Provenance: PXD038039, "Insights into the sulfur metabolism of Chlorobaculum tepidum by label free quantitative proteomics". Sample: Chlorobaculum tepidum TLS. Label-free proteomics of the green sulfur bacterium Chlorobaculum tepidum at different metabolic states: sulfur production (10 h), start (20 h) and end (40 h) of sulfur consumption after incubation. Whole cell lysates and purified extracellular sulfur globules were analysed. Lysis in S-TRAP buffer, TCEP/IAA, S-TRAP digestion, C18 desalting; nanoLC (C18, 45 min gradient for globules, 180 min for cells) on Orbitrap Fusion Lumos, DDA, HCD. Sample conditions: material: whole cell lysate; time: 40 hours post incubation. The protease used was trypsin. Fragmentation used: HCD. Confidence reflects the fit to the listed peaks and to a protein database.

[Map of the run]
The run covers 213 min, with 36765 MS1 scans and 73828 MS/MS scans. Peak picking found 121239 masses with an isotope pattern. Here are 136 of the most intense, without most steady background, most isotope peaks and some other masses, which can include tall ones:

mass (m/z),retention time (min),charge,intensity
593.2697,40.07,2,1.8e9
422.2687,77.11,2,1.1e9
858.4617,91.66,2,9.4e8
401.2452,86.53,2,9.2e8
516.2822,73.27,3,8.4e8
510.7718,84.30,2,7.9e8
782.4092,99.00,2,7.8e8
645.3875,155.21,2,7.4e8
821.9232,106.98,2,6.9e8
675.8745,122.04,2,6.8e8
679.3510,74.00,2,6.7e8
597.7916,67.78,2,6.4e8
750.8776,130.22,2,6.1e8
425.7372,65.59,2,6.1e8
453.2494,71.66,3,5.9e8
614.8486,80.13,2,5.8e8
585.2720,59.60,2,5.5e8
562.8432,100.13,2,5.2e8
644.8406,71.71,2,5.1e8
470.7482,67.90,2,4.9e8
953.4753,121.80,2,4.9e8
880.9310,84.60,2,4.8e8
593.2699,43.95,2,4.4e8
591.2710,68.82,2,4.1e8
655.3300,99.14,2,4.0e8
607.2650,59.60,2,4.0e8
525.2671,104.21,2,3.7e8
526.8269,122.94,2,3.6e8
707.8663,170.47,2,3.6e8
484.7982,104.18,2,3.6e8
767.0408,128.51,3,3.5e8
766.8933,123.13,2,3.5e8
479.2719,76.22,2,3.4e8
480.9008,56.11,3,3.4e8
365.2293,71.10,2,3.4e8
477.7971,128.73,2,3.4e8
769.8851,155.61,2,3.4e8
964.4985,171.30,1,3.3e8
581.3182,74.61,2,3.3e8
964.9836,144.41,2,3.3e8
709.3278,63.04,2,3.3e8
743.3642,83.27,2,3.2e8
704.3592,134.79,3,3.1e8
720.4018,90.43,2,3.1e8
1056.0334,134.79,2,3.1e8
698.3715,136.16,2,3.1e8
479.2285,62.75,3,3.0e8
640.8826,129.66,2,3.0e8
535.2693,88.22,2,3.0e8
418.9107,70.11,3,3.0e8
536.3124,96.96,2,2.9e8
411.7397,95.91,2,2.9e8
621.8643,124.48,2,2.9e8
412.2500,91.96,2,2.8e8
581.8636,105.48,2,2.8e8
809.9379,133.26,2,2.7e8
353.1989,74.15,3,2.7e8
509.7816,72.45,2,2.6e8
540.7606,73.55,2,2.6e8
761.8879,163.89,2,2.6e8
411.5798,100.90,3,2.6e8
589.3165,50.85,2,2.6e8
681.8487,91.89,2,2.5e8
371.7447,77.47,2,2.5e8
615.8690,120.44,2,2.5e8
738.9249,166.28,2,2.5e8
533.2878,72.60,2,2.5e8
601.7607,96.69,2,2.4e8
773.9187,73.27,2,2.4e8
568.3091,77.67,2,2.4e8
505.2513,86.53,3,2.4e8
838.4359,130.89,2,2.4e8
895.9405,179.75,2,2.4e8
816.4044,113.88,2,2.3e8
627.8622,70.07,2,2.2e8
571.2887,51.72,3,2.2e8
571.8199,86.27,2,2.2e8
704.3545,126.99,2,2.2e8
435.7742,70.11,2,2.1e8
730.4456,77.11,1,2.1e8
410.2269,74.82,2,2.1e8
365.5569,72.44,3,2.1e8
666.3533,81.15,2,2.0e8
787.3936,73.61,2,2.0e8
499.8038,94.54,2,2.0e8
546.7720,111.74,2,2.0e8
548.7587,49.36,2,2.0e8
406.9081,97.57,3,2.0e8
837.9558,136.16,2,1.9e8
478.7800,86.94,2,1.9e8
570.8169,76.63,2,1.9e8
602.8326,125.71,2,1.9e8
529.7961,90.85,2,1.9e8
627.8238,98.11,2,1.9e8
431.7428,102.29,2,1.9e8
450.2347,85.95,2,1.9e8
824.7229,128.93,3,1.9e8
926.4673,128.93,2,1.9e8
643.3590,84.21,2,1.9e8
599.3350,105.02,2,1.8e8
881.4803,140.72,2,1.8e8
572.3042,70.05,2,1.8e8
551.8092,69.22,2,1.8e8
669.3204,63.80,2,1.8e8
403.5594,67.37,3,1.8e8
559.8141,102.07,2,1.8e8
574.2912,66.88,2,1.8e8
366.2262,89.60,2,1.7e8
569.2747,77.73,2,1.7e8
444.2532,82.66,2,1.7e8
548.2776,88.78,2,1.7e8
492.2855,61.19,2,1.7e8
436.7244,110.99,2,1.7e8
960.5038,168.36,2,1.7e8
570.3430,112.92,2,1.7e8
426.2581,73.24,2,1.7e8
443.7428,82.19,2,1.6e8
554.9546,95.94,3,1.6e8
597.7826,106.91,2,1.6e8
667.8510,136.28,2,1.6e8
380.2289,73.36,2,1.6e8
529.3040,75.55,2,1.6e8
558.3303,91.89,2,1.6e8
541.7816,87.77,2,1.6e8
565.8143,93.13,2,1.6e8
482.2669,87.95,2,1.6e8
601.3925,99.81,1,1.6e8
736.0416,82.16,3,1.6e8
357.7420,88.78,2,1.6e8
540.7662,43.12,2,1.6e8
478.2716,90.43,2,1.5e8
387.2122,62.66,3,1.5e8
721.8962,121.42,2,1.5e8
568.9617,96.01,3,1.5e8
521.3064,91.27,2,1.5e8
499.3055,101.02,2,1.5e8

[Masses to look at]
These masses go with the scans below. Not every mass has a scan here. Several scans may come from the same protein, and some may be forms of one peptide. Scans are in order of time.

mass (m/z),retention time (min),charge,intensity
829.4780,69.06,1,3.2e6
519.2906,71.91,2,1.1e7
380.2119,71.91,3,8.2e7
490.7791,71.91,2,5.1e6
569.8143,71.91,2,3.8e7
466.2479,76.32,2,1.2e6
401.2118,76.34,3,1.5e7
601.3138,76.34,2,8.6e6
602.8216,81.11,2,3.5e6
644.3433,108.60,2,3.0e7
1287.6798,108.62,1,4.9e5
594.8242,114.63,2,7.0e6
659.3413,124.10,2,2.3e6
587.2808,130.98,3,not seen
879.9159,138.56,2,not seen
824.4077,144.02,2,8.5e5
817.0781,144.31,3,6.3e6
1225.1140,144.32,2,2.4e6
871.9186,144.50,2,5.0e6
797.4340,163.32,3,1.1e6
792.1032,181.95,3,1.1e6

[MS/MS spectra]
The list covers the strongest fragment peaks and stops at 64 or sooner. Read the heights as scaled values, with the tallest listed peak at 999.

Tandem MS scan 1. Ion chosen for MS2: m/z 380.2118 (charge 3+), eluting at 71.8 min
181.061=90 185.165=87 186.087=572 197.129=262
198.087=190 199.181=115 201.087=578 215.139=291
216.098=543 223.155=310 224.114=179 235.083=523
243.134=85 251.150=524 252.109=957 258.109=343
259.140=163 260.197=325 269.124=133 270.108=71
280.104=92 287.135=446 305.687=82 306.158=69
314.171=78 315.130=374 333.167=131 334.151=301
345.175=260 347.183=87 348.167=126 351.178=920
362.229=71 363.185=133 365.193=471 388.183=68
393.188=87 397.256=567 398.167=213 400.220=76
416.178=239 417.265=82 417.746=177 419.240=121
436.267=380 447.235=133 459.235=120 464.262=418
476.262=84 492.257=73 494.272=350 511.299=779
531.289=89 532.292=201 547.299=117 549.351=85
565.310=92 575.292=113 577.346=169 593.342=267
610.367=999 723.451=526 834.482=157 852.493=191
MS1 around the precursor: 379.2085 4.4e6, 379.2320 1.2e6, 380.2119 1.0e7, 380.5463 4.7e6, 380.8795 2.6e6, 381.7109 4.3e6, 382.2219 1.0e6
Proposed sequence: TGGAEIVNHLK, secure, 99%
From: Malate dehydrogenase (mdh, P80039)
Matched peaks: y2 (260.197) | y3 (397.256) | y4 (511.299) | y5 (610.367) | y5^2 (305.687) | y6 (723.451) | y6^2 (362.229) | y7 (852.493) | b3 (216.098) | b4 (287.135) | b5 (416.178) | y4-17 (494.272) | y5-17 (593.342) | y7-18 (834.482) | y7-18^2 (417.746) | b3-18 (198.087) | b4-18 (269.124) | b5-18 (398.167) | a4 (259.140) | a5 (388.183) | GGA internal (186.087) | GAE internal (258.109) | AEI internal (314.171) | GGAE internal (315.130) | VNH internal (351.178) | NHL internal (365.193) | IVNH internal (464.262)

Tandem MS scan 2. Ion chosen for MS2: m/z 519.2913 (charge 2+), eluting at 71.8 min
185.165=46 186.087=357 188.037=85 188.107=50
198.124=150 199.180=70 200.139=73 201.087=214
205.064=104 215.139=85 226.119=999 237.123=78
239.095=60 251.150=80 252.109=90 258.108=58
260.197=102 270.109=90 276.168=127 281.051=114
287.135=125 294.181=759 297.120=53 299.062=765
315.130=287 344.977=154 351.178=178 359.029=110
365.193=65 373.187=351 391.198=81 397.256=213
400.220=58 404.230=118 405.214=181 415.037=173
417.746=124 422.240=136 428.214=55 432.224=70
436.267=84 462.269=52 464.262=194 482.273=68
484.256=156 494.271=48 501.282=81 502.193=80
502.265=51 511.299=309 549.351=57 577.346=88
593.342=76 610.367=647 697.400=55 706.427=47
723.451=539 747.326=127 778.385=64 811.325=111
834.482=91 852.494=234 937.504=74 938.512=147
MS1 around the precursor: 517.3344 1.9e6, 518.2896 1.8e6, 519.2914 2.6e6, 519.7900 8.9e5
Compared with scan 1, the neutral mass is about 101.05 Da lighter. The two peak together, so the shorter may have broken off the longer in the ion source. The peaks in common include that scan's y2, y3, y4, y5, y6 and y7. Shifted by that mass: that scan's b4 to 186.087 (b3 here), b5 to 315.130 (b4 here).
Proposed sequence: GGAEIVNHLK, secure, 99%
From: Malate dehydrogenase (mdh, P80039)
Matched peaks: y2 (260.197) | y3 (397.256) | y4 (511.299) | y5 (610.367) | y6 (723.451) | y7 (852.494) | y8^2 (462.269) | b3 (186.087) | b4 (315.130) | b5 (428.214) | b8 (778.385) | y4-17 (494.271) | y5-17 (593.342) | y6-17 (706.427) | y7-18 (834.482) | y7-18^2 (417.746) | b4-18 (297.120) | a4 (287.135) | a5 (400.220) | GAE internal (258.108) | VNH internal (351.178) | NHL internal (365.193) | IVNH internal (464.262)

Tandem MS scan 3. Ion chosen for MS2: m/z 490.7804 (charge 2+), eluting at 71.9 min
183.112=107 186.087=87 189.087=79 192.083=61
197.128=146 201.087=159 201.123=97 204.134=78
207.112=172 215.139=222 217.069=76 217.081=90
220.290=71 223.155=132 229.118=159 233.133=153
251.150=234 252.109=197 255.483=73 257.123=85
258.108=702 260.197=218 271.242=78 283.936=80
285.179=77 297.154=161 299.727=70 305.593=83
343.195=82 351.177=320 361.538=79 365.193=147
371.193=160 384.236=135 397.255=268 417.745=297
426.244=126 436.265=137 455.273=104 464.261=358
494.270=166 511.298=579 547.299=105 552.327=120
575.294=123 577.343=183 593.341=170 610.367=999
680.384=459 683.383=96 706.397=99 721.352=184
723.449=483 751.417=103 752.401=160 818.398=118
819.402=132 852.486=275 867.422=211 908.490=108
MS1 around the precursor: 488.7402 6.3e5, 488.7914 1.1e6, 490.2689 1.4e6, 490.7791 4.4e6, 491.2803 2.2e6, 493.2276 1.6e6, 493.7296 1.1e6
Relative to scan 2, this peptide measures about 57.02 Da lighter. The two peak together, so the shorter may have broken off the longer in the ion source. The peaks in common include scan 2's y2, y3, y4, y5, y6 and y7. Shifted by that mass: scan 2's b4 to 258.108 (b3 here), b5 to 371.193 (b4 here).
Proposed sequence: GAEIVNHLK, secure, 99%
From: Malate dehydrogenase (mdh, P80039)
Matched peaks: y2 (260.197) | y3 (397.255) | y4 (511.298) | y5 (610.367) | y6 (723.449) | y7 (852.486) | b3 (258.108) | b4 (371.193) | y4-17 (494.270) | y5-17 (593.341) | y7-18^2 (417.745) | a4 (343.195) | AE internal (201.087) | HL-28 internal (223.155) | HL internal (251.150) | NH internal (252.109) | VNH internal (351.177) | NHL internal (365.193) | IVNH internal (464.261)

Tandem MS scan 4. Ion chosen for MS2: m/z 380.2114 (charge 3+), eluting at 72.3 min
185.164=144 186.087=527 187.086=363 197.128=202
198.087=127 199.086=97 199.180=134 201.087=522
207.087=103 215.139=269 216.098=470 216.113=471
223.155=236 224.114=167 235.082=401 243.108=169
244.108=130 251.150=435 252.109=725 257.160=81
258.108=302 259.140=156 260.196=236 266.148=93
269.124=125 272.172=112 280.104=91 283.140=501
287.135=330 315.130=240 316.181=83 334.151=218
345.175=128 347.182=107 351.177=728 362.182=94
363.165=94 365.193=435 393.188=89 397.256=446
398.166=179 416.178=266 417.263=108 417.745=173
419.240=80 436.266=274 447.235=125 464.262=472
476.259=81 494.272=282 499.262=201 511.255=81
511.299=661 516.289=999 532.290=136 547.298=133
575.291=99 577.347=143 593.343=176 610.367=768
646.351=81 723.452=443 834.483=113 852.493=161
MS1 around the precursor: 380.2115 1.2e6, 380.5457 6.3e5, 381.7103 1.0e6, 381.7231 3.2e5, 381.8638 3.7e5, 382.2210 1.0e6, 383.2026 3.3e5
The same precursor as scan 1. Recurring here: that scan's b4, b5, y2, y3, y4, y5, y6 and y7.
Proposed sequence: TGGAEIVNHLK, secure, 99%
From: Malate dehydrogenase (mdh, P80039)
Matched peaks: y2 (260.196) | y3 (397.256) | y4 (511.299) | y5 (610.367) | y6 (723.452) | y7 (852.493) | b3 (216.098) | b4 (287.135) | b5 (416.178) | y4-17 (494.272) | y5-17 (593.343) | y7-18 (834.483) | y7-18^2 (417.745) | b3-18 (198.087) | b4-18 (269.124) | b5-18 (398.166) | b6-18 (511.255) | a4 (259.140) | GGA internal (186.087) | GAE internal (258.108) | GGAE internal (315.130) | VNH internal (351.177) | NHL internal (365.193) | IVNH internal (464.262)

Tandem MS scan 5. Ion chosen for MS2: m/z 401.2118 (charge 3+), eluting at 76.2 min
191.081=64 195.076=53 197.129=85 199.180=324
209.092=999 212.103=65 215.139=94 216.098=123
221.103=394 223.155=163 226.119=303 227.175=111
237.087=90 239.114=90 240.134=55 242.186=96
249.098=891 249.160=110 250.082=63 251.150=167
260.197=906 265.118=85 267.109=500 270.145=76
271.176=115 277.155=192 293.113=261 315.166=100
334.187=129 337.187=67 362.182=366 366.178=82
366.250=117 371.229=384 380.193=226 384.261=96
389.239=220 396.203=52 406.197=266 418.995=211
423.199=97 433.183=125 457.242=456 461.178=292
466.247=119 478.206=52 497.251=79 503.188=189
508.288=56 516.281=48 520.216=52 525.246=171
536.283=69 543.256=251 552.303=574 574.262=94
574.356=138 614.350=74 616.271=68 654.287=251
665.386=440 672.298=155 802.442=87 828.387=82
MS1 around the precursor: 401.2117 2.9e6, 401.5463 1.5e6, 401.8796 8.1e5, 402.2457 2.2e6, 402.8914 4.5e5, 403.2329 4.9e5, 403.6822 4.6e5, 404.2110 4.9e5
Proposed sequence: NGVEHIYEIK, secure, 99%
From: Malate dehydrogenase (mdh, P80039)
Matched peaks: y2 (260.197) | y3 (389.239) | y4 (552.303) | y5 (665.386) | y6 (802.442) | y7^2 (466.247) | y2-18 (242.186) | y3-18 (371.229) | y7-18^2 (457.242) | b5-17 (520.216) | EHI-18 internal (362.182) | VEH internal (366.178) | EHI internal (380.193) | IYE internal (406.197) | GVEH internal (423.199) | EHIY internal (543.256)

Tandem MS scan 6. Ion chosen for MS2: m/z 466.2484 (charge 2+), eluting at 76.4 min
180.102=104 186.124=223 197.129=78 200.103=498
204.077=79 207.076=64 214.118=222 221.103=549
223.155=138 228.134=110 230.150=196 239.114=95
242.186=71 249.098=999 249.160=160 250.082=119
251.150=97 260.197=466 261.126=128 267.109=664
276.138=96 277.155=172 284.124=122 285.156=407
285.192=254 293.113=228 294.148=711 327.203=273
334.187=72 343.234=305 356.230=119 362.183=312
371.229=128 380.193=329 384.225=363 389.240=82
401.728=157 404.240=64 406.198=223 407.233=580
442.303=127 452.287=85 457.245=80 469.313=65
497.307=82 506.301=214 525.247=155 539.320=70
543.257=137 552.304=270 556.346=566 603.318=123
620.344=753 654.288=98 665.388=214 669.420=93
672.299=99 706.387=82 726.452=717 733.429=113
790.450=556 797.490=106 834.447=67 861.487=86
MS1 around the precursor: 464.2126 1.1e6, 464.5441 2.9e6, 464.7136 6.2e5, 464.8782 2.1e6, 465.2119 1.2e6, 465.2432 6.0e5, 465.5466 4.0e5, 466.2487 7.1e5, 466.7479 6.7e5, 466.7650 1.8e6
Against scan 5, the neutral mass is about 270.13 Da lighter. The two peak together, so the shorter may have broken off the longer in the ion source. The peaks in common include scan 5's y2, y3, y4 and y5.
Proposed sequence: EHIYEIK, secure, 99%
From: Malate dehydrogenase (mdh, P80039)
Matched peaks: y2 (260.197) | y3 (389.240) | y4 (552.304) | y5 (665.388) | y6^2 (401.728) | b2 (267.109) | b3 (380.193) | b4 (543.257) | b5 (672.299) | y2-18 (242.186) | y3-18 (371.229) | b2-18 (249.098) | b3-18 (362.183) | b4-18 (525.247) | b5-18 (654.288) | a2 (239.114) | precursor-18^2 (457.245) | IYE internal (406.198)

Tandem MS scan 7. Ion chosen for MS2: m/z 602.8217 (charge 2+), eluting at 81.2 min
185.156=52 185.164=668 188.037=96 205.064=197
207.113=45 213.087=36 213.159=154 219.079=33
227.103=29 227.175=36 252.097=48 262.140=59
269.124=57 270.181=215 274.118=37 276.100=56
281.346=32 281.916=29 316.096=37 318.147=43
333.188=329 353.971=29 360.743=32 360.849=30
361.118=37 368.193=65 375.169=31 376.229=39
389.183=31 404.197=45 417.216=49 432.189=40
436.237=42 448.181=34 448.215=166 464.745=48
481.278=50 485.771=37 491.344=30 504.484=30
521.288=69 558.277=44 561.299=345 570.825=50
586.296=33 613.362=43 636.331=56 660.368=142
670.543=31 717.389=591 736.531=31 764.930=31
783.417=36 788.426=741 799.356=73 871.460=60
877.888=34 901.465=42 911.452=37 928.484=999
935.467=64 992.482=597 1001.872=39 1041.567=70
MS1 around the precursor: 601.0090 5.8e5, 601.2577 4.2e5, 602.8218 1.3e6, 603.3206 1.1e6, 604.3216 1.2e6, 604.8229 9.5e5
Proposed sequence: VIGM(ox)AGVLDSAR, secure, 99%
From: Malate dehydrogenase (mdh, P80039)
Matched peaks: y3 (333.188) | y4 (448.215) | y5 (561.299) | y6 (660.368) | y7 (717.389) | y8 (788.426) | y9 (935.467) | y10 (992.482) | b2 (213.159) | b3 (270.181) | b4 (417.216) | y9-64 (871.460) | y10-64 (928.484) | y11-64 (1041.567) | b6-64 (481.278) | a2 (185.164) | precursor-64^2 (570.825) | GM(ox) internal (205.064) | M(ox)A internal (219.079) | GM(ox)A internal (276.100) | IGM(ox) internal (318.147) | M(ox)AGV internal (375.169) | IGM(ox)A internal (389.183)

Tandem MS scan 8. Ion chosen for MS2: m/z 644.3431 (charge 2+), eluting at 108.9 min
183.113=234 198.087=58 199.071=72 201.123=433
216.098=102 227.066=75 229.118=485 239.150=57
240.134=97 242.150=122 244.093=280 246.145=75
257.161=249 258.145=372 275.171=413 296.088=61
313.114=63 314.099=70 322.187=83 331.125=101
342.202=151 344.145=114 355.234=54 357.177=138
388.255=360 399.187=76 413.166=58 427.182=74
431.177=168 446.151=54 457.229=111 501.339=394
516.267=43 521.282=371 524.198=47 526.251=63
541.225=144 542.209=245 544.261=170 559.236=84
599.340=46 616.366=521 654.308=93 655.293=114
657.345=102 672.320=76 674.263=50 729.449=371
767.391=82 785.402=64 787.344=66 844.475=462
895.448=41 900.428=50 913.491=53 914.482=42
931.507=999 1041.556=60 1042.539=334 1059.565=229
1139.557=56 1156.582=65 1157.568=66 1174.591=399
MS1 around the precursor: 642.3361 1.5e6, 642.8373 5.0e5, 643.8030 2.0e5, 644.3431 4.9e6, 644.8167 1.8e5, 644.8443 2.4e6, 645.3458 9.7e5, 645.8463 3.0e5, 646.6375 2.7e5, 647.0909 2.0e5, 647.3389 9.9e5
Proposed sequence: LDQSDLDLLQK, secure, 99%
From: Malate dehydrogenase (mdh, P80039)
Matched peaks: y2 (275.171) | y3 (388.255) | y4 (501.339) | y5 (616.366) | y6 (729.449) | y7 (844.475) | y8 (931.507) | y9 (1059.565) | y10 (1174.591) | b2 (229.118) | b3 (357.177) | b5 (559.236) | b6 (672.320) | b7 (787.344) | b8 (900.428) | y2-18 (257.161) | y2-17 (258.145) | y5-17 (599.340) | y8-18 (913.491) | y8-17 (914.482) | y9-18 (1041.556) | y9-17 (1042.539) | y9-18^2 (521.282) | y10-18 (1156.582) | y10-17 (1157.568) | b4-17 (427.182) | b5-18 (541.225) | b5-17 (542.209) | b6-18 (654.308) | b6-17 (655.293) | a2 (201.123) | QS-18 internal (198.087) | QS internal (216.098) | LQ internal (242.150) | DQ internal (244.093) | DQS-18 internal (313.114) | DQS internal (331.125) | LDL internal (342.202) | DLD internal (344.145) | LLQ internal (355.234) | SDLD internal (431.177) | DQSD internal (446.151) | DLDL internal (457.229)

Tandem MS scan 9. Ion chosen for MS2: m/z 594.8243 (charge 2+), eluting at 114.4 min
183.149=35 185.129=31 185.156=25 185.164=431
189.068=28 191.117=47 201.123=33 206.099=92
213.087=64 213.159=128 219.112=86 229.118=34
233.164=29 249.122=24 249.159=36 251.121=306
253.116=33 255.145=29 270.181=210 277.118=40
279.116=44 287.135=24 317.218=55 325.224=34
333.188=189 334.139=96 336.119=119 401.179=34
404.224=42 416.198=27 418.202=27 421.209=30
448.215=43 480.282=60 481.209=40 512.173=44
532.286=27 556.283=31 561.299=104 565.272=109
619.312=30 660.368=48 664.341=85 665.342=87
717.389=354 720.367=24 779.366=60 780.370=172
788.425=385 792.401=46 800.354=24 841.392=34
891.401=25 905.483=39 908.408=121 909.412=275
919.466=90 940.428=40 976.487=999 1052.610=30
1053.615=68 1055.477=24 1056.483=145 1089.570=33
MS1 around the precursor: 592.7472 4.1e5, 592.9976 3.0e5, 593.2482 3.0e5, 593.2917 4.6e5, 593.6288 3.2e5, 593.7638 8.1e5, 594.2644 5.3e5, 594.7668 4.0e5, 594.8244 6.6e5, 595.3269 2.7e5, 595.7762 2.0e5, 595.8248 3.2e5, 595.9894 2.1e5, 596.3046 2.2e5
Against scan 7, this peptide measures about 15.99 Da lighter. The peaks in common include scan 7's b2, b3, y3, y4, y5, y6, y7 and y8. Shifted by that mass: scan 7's y9 to 919.466, y10 to 976.487.
Proposed sequence: VIGMAGVLDSAR, secure, 99%
From: Malate dehydrogenase (mdh, P80039)
Matched peaks: y3 (333.188) | y4 (448.215) | y5 (561.299) | y6 (660.368) | y7 (717.389) | y8 (788.425) | y9 (919.466) | y10 (976.487) | y11 (1089.570) | b2 (213.159) | b3 (270.181) | a2 (185.164) | GM internal (189.068) | LD-28 internal (201.123) | LD internal (229.118)
Likely also present: MFEDVFNER (2+, m/z 593.76): b2 (279.116) | y3 (418.202) | y4 (565.272) | y5 (664.341) | y6 (779.366) | y7 (908.408) | y8 (1055.477)

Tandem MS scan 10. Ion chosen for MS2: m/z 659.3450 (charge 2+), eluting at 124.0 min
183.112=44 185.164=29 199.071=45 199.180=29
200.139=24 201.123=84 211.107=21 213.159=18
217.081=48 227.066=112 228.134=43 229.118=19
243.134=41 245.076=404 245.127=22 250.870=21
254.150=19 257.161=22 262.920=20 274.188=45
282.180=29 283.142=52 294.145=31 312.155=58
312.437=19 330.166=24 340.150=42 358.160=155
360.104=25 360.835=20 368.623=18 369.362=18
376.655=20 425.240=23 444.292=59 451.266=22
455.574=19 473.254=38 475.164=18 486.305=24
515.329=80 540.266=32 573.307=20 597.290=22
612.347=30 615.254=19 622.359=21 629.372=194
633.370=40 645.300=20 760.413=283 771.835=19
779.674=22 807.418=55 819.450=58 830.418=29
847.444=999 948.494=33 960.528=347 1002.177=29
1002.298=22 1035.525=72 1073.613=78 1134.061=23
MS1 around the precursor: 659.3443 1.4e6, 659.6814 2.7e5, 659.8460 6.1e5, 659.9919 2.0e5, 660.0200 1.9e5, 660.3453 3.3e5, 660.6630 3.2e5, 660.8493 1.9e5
Proposed sequence: EDLLSMNAGIVR, secure, 99%
From: Malate dehydrogenase (mdh, P80039)
Matched peaks: y2 (274.188) | y4 (444.292) | y5 (515.329) | y6 (629.372) | y7 (760.413) | y8 (847.444) | y9 (960.528) | y10 (1073.613) | b2 (245.076) | b3 (358.160) | y2-17 (257.161) | y6-17 (612.347) | y8-17 (830.418) | b2-18 (227.066) | b3-18 (340.150) | b5-18 (540.266) | a2 (217.081) | a3 (330.166) | LS-18 internal (183.112) | IV-28 internal (185.164) | LS internal (201.123) | IV internal (213.159) | DL internal (229.118)
Likely also present: GPQSEWFPTIR (2+, m/z 659.34): y4 (486.305) | y5 (633.370) | y6 (819.450) | y7 (948.494) | y8 (1035.525)

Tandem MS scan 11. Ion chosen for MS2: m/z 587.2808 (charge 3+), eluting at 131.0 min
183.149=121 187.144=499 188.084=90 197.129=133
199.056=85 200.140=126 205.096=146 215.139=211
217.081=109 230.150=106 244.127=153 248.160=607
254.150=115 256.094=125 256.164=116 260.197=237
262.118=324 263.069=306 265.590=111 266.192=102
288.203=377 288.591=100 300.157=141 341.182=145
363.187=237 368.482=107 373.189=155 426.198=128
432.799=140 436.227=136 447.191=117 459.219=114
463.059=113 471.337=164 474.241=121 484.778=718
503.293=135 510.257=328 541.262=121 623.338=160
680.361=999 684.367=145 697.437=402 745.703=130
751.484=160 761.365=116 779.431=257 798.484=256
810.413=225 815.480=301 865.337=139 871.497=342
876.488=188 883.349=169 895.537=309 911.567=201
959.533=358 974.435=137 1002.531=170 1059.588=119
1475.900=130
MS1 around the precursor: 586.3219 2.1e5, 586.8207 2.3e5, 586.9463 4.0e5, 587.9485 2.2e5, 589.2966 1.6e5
Proposed sequence: ALDM(ox)YESGPVGLFDTK at M+1, secure, 99%
From: Malate dehydrogenase (mdh, P80039)
Matched peaks: y2 (248.160) | y3 (363.187) | y4 (510.257) | y5 (623.338) | y6 (680.361) | y7 (779.431) | y8 (876.488) | b3 (300.157) | b4 (447.191) | b8 (883.349) | y2-18 (230.150) | y10-18 (1002.531) | b8-18 (865.337) | GPV internal (254.150) | SGPV internal (341.182)

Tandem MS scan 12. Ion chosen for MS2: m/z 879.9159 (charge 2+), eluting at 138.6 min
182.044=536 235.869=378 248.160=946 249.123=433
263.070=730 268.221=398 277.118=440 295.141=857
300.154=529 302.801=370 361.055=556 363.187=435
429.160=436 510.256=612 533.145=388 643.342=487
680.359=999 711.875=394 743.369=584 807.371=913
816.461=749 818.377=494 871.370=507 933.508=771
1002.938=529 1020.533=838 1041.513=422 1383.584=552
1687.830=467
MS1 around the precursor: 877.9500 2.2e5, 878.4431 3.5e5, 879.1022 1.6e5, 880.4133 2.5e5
Proposed sequence: ALDM(ox)YESGPVGLFDTK, probable, 90%
From: Malate dehydrogenase (mdh, P80039)
Matched peaks: y2 (248.160) | y3 (363.187) | y4 (510.256) | y6 (680.359) | y9 (933.508) | y10 (1020.533) | b3 (300.154)

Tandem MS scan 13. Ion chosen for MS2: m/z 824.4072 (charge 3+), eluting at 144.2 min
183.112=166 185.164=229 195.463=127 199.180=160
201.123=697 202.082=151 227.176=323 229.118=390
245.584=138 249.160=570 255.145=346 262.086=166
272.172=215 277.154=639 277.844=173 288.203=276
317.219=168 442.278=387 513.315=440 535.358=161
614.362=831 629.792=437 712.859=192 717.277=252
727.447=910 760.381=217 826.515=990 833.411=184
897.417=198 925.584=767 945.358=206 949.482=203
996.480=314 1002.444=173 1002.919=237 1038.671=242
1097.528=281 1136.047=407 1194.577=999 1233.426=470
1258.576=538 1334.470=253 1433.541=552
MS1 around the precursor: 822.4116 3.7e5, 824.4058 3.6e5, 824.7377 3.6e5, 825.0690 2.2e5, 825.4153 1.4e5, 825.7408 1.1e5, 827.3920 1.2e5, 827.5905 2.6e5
Proposed sequence: VTGSNDYADTANSDIVVITAGLPR plus a sodium ion in place of a proton (+21.982 Da), site not determined, uncertain, 40%
From: Malate dehydrogenase (mdh, P80039), if the peptide is right
Matched peaks: y2 (272.172) | y4 (442.278) | y5 (513.315) | y6 (614.362) | y7 (727.447) | y8 (826.515) | y9 (925.584) | y10 (1038.671) | y18^2 (949.482) | y22^2 (1136.047) | b2 (201.123) | b9 (945.358) | b14 (1433.541) | y2-17 (255.145) | b2-18 (183.112) | SN internal (202.082) | DI internal (229.118)

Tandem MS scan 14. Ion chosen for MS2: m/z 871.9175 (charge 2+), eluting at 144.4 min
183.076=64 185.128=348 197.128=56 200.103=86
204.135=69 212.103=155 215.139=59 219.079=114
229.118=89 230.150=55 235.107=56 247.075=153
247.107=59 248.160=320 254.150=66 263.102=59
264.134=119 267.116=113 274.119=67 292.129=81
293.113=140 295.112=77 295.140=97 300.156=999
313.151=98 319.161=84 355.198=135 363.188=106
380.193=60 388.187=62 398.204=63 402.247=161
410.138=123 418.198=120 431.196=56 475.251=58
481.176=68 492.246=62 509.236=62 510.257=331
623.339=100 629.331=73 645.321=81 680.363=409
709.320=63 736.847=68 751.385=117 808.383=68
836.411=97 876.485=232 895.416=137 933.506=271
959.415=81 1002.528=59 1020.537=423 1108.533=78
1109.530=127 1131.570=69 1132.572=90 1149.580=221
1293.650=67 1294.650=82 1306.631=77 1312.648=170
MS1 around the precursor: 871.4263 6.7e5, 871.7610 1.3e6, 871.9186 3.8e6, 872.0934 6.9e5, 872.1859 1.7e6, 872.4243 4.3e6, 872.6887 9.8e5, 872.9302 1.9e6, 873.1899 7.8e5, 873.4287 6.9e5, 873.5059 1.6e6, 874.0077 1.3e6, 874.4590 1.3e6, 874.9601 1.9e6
Compared with scan 12, the neutral mass is about 16.00 Da lighter. Recurring here: that scan's b3, y2, y3, y4, y6, y9 and y10.
Proposed sequence: ALDMYESGPVGLFDTK, secure, 99%
From: Malate dehydrogenase (mdh, P80039)
Matched peaks: y2 (248.160) | y3 (363.188) | y4 (510.257) | y5 (623.339) | y6 (680.363) | y8 (876.485) | y9 (933.506) | y10 (1020.537) | y11 (1149.580) | y12 (1312.648) | b2 (185.128) | b3 (300.156) | b4 (431.196) | y2-18 (230.150) | y4-18 (492.246) | y10-18 (1002.528) | y11-18 (1131.570) | PV internal (197.128) | DM-28 internal (219.079) | LD internal (229.118) | FD-28 internal (235.107) | DM internal (247.075) | GPV internal (254.150) | FD internal (263.102) | MY-28 internal (267.116) | YE internal (293.113) | MY internal (295.112) | DMY internal (410.138) | PVGLFD internal (629.331) | y11-18 isotope (1132.572)

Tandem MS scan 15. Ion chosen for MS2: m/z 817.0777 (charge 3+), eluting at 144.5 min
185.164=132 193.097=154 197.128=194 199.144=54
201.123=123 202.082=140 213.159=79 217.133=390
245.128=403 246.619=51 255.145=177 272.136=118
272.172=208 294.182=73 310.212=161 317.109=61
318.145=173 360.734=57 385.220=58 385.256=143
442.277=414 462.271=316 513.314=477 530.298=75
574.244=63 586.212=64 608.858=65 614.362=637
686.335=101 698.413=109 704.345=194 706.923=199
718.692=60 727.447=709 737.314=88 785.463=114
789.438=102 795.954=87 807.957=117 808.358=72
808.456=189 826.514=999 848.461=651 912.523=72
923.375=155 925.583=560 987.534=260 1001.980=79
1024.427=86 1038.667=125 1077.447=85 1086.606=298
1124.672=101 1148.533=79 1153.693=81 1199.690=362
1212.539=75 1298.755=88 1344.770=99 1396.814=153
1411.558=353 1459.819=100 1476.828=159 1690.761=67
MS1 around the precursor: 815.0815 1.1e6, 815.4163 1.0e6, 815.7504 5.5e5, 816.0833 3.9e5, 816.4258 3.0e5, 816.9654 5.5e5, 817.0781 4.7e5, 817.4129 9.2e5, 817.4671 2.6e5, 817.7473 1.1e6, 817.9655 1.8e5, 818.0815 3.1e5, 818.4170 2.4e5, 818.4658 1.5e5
Proposed sequence: VTGSNDYADTANSDIVVITAGLPR, secure, 99%
From: Malate dehydrogenase (mdh, P80039)
Matched peaks: y2 (272.172) | y3 (385.256) | y4 (442.277) | y5 (513.314) | y6 (614.362) | y7 (727.447) | y8 (826.514) | y9 (925.583) | y10 (1038.667) | y11 (1153.693) | b2 (201.123) | b6 (574.244) | b7 (737.314) | b9 (923.375) | b10 (1024.427) | b14 (1411.558) | y2-17 (255.145) | b11-18 (1077.447) | IV-28 internal (185.164) | VV internal (199.144) | SN internal (202.082) | IV internal (213.159) | SND internal (317.109)

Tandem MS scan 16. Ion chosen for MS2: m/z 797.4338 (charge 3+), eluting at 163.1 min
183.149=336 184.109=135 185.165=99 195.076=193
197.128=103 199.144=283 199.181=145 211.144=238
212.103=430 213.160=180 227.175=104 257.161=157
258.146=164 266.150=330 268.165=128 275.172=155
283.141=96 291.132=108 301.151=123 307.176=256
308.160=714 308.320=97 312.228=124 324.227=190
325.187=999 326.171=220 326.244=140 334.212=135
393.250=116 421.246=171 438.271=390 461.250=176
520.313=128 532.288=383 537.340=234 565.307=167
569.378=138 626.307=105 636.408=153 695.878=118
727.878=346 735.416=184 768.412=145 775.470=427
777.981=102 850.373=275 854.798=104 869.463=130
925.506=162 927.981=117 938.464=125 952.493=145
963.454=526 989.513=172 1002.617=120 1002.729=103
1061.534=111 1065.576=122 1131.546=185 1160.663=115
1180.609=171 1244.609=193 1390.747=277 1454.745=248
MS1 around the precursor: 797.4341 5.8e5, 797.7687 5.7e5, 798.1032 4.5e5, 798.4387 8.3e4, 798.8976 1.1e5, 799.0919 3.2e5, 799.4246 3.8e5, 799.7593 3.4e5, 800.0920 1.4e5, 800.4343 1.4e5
Proposed sequence: NPIIVVVSNPLDIM(ox)THVAWQK, secure, 99%
From: Malate dehydrogenase (mdh, P80039)
Matched peaks: y2 (275.172) | y3 (461.250) | y4 (532.288) | y6 (768.412) | y7 (869.463) | y10 (1244.609) | y12 (1454.745) | y12^2 (727.878) | b2 (212.103) | b3 (325.187) | b4 (438.271) | b5 (537.340) | b6 (636.408) | y2-18 (257.161) | y2-17 (258.146) | y10-64 (1180.609) | y12-64 (1390.747) | y12-64^2 (695.878) | b2-17 (195.076) | b3-18 (307.176) | b3-17 (308.160) | b4-17 (421.246) | b5-17 (520.313) | a2 (184.109) | PI-28 internal (183.149) | IV-28 internal (185.165) | VV internal (199.144) | II-28 internal (199.181) | PI internal (211.144) | IV internal (213.160) | II internal (227.175) | VSN-18 internal (283.141) | VSN internal (301.151) | IVV internal (312.228) | PII internal (324.227) | PLD internal (326.171) | IIV internal (326.244)

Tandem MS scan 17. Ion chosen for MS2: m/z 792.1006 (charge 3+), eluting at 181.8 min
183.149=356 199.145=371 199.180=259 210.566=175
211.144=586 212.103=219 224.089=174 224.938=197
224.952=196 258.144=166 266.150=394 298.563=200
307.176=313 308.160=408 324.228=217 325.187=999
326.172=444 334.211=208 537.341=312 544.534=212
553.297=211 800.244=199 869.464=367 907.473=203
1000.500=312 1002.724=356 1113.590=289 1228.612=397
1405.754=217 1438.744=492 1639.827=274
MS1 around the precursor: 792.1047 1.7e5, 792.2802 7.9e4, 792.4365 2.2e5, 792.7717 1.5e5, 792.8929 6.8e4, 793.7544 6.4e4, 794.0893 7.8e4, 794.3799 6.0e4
Compared with scan 16, this peptide measures about 16.00 Da lighter. Shared peaks include scan 16's b2, b3, b5 and y7. Moved by the same mass: scan 16's y10 to 1228.612, y12 to 1438.744.
Proposed sequence: NPIIVVVSNPLDIMTHVAWQK, probable, 90%
From: Malate dehydrogenase (mdh, P80039)
Matched peaks: y7 (869.464) | y8 (1000.500) | y9 (1113.590) | y10 (1228.612) | y12 (1438.744) | y14 (1639.827) | b2 (212.103) | b3 (325.187) | b5 (537.341) | y2-17 (258.144) | b3-18 (307.176) | b3-17 (308.160) | PI-28 internal (183.149) | VV internal (199.145) | PI internal (211.144) | PII internal (324.228) | PLD internal (326.172)

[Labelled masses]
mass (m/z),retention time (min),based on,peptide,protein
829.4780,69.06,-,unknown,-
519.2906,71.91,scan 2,GGAEIVNHLK,mdh
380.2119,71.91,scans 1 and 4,TGGAEIVNHLK,mdh
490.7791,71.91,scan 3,GAEIVNHLK,mdh
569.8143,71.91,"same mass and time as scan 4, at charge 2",TGGAEIVNHLK,mdh
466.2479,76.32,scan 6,EHIYEIK,mdh
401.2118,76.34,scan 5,NGVEHIYEIK,mdh
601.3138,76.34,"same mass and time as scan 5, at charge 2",NGVEHIYEIK,mdh
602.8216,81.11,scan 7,VIGM(ox)AGVLDSAR,mdh
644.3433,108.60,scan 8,LDQSDLDLLQK,mdh
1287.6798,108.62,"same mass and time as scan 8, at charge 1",LDQSDLDLLQK,mdh
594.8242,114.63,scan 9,VIGMAGVLDSAR,mdh
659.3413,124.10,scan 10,EDLLSMNAGIVR,mdh
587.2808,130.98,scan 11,ALDM(ox)YESGPVGLFDTK at M+1,mdh
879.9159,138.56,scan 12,ALDM(ox)YESGPVGLFDTK,mdh
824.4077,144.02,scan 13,VTGSNDYADTANSDIVVITAGLPR with a sodium ion in place of a proton (+21.982 Da); the site is not settled (only a guess),"mdh, if the peptide is right"
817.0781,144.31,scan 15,VTGSNDYADTANSDIVVITAGLPR,mdh
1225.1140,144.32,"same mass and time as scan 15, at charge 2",VTGSNDYADTANSDIVVITAGLPR,mdh
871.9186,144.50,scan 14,ALDMYESGPVGLFDTK,mdh
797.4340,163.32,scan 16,NPIIVVVSNPLDIM(ox)THVAWQK,mdh
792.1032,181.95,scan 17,NPIIVVVSNPLDIMTHVAWQK,mdh

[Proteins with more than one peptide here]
- Scans 1, 2, 3, 4, 5, 6, 7, 8, 9, 10, 11, 12, 14, 15, 16 and 17: 11 peptides of Malate dehydrogenase (mdh, P80039). These scans cover residues 42-81, 88-99, 111-131, 139-150, 210-220 and 273-293 of its 310 residues. Scan 13 may belong here too.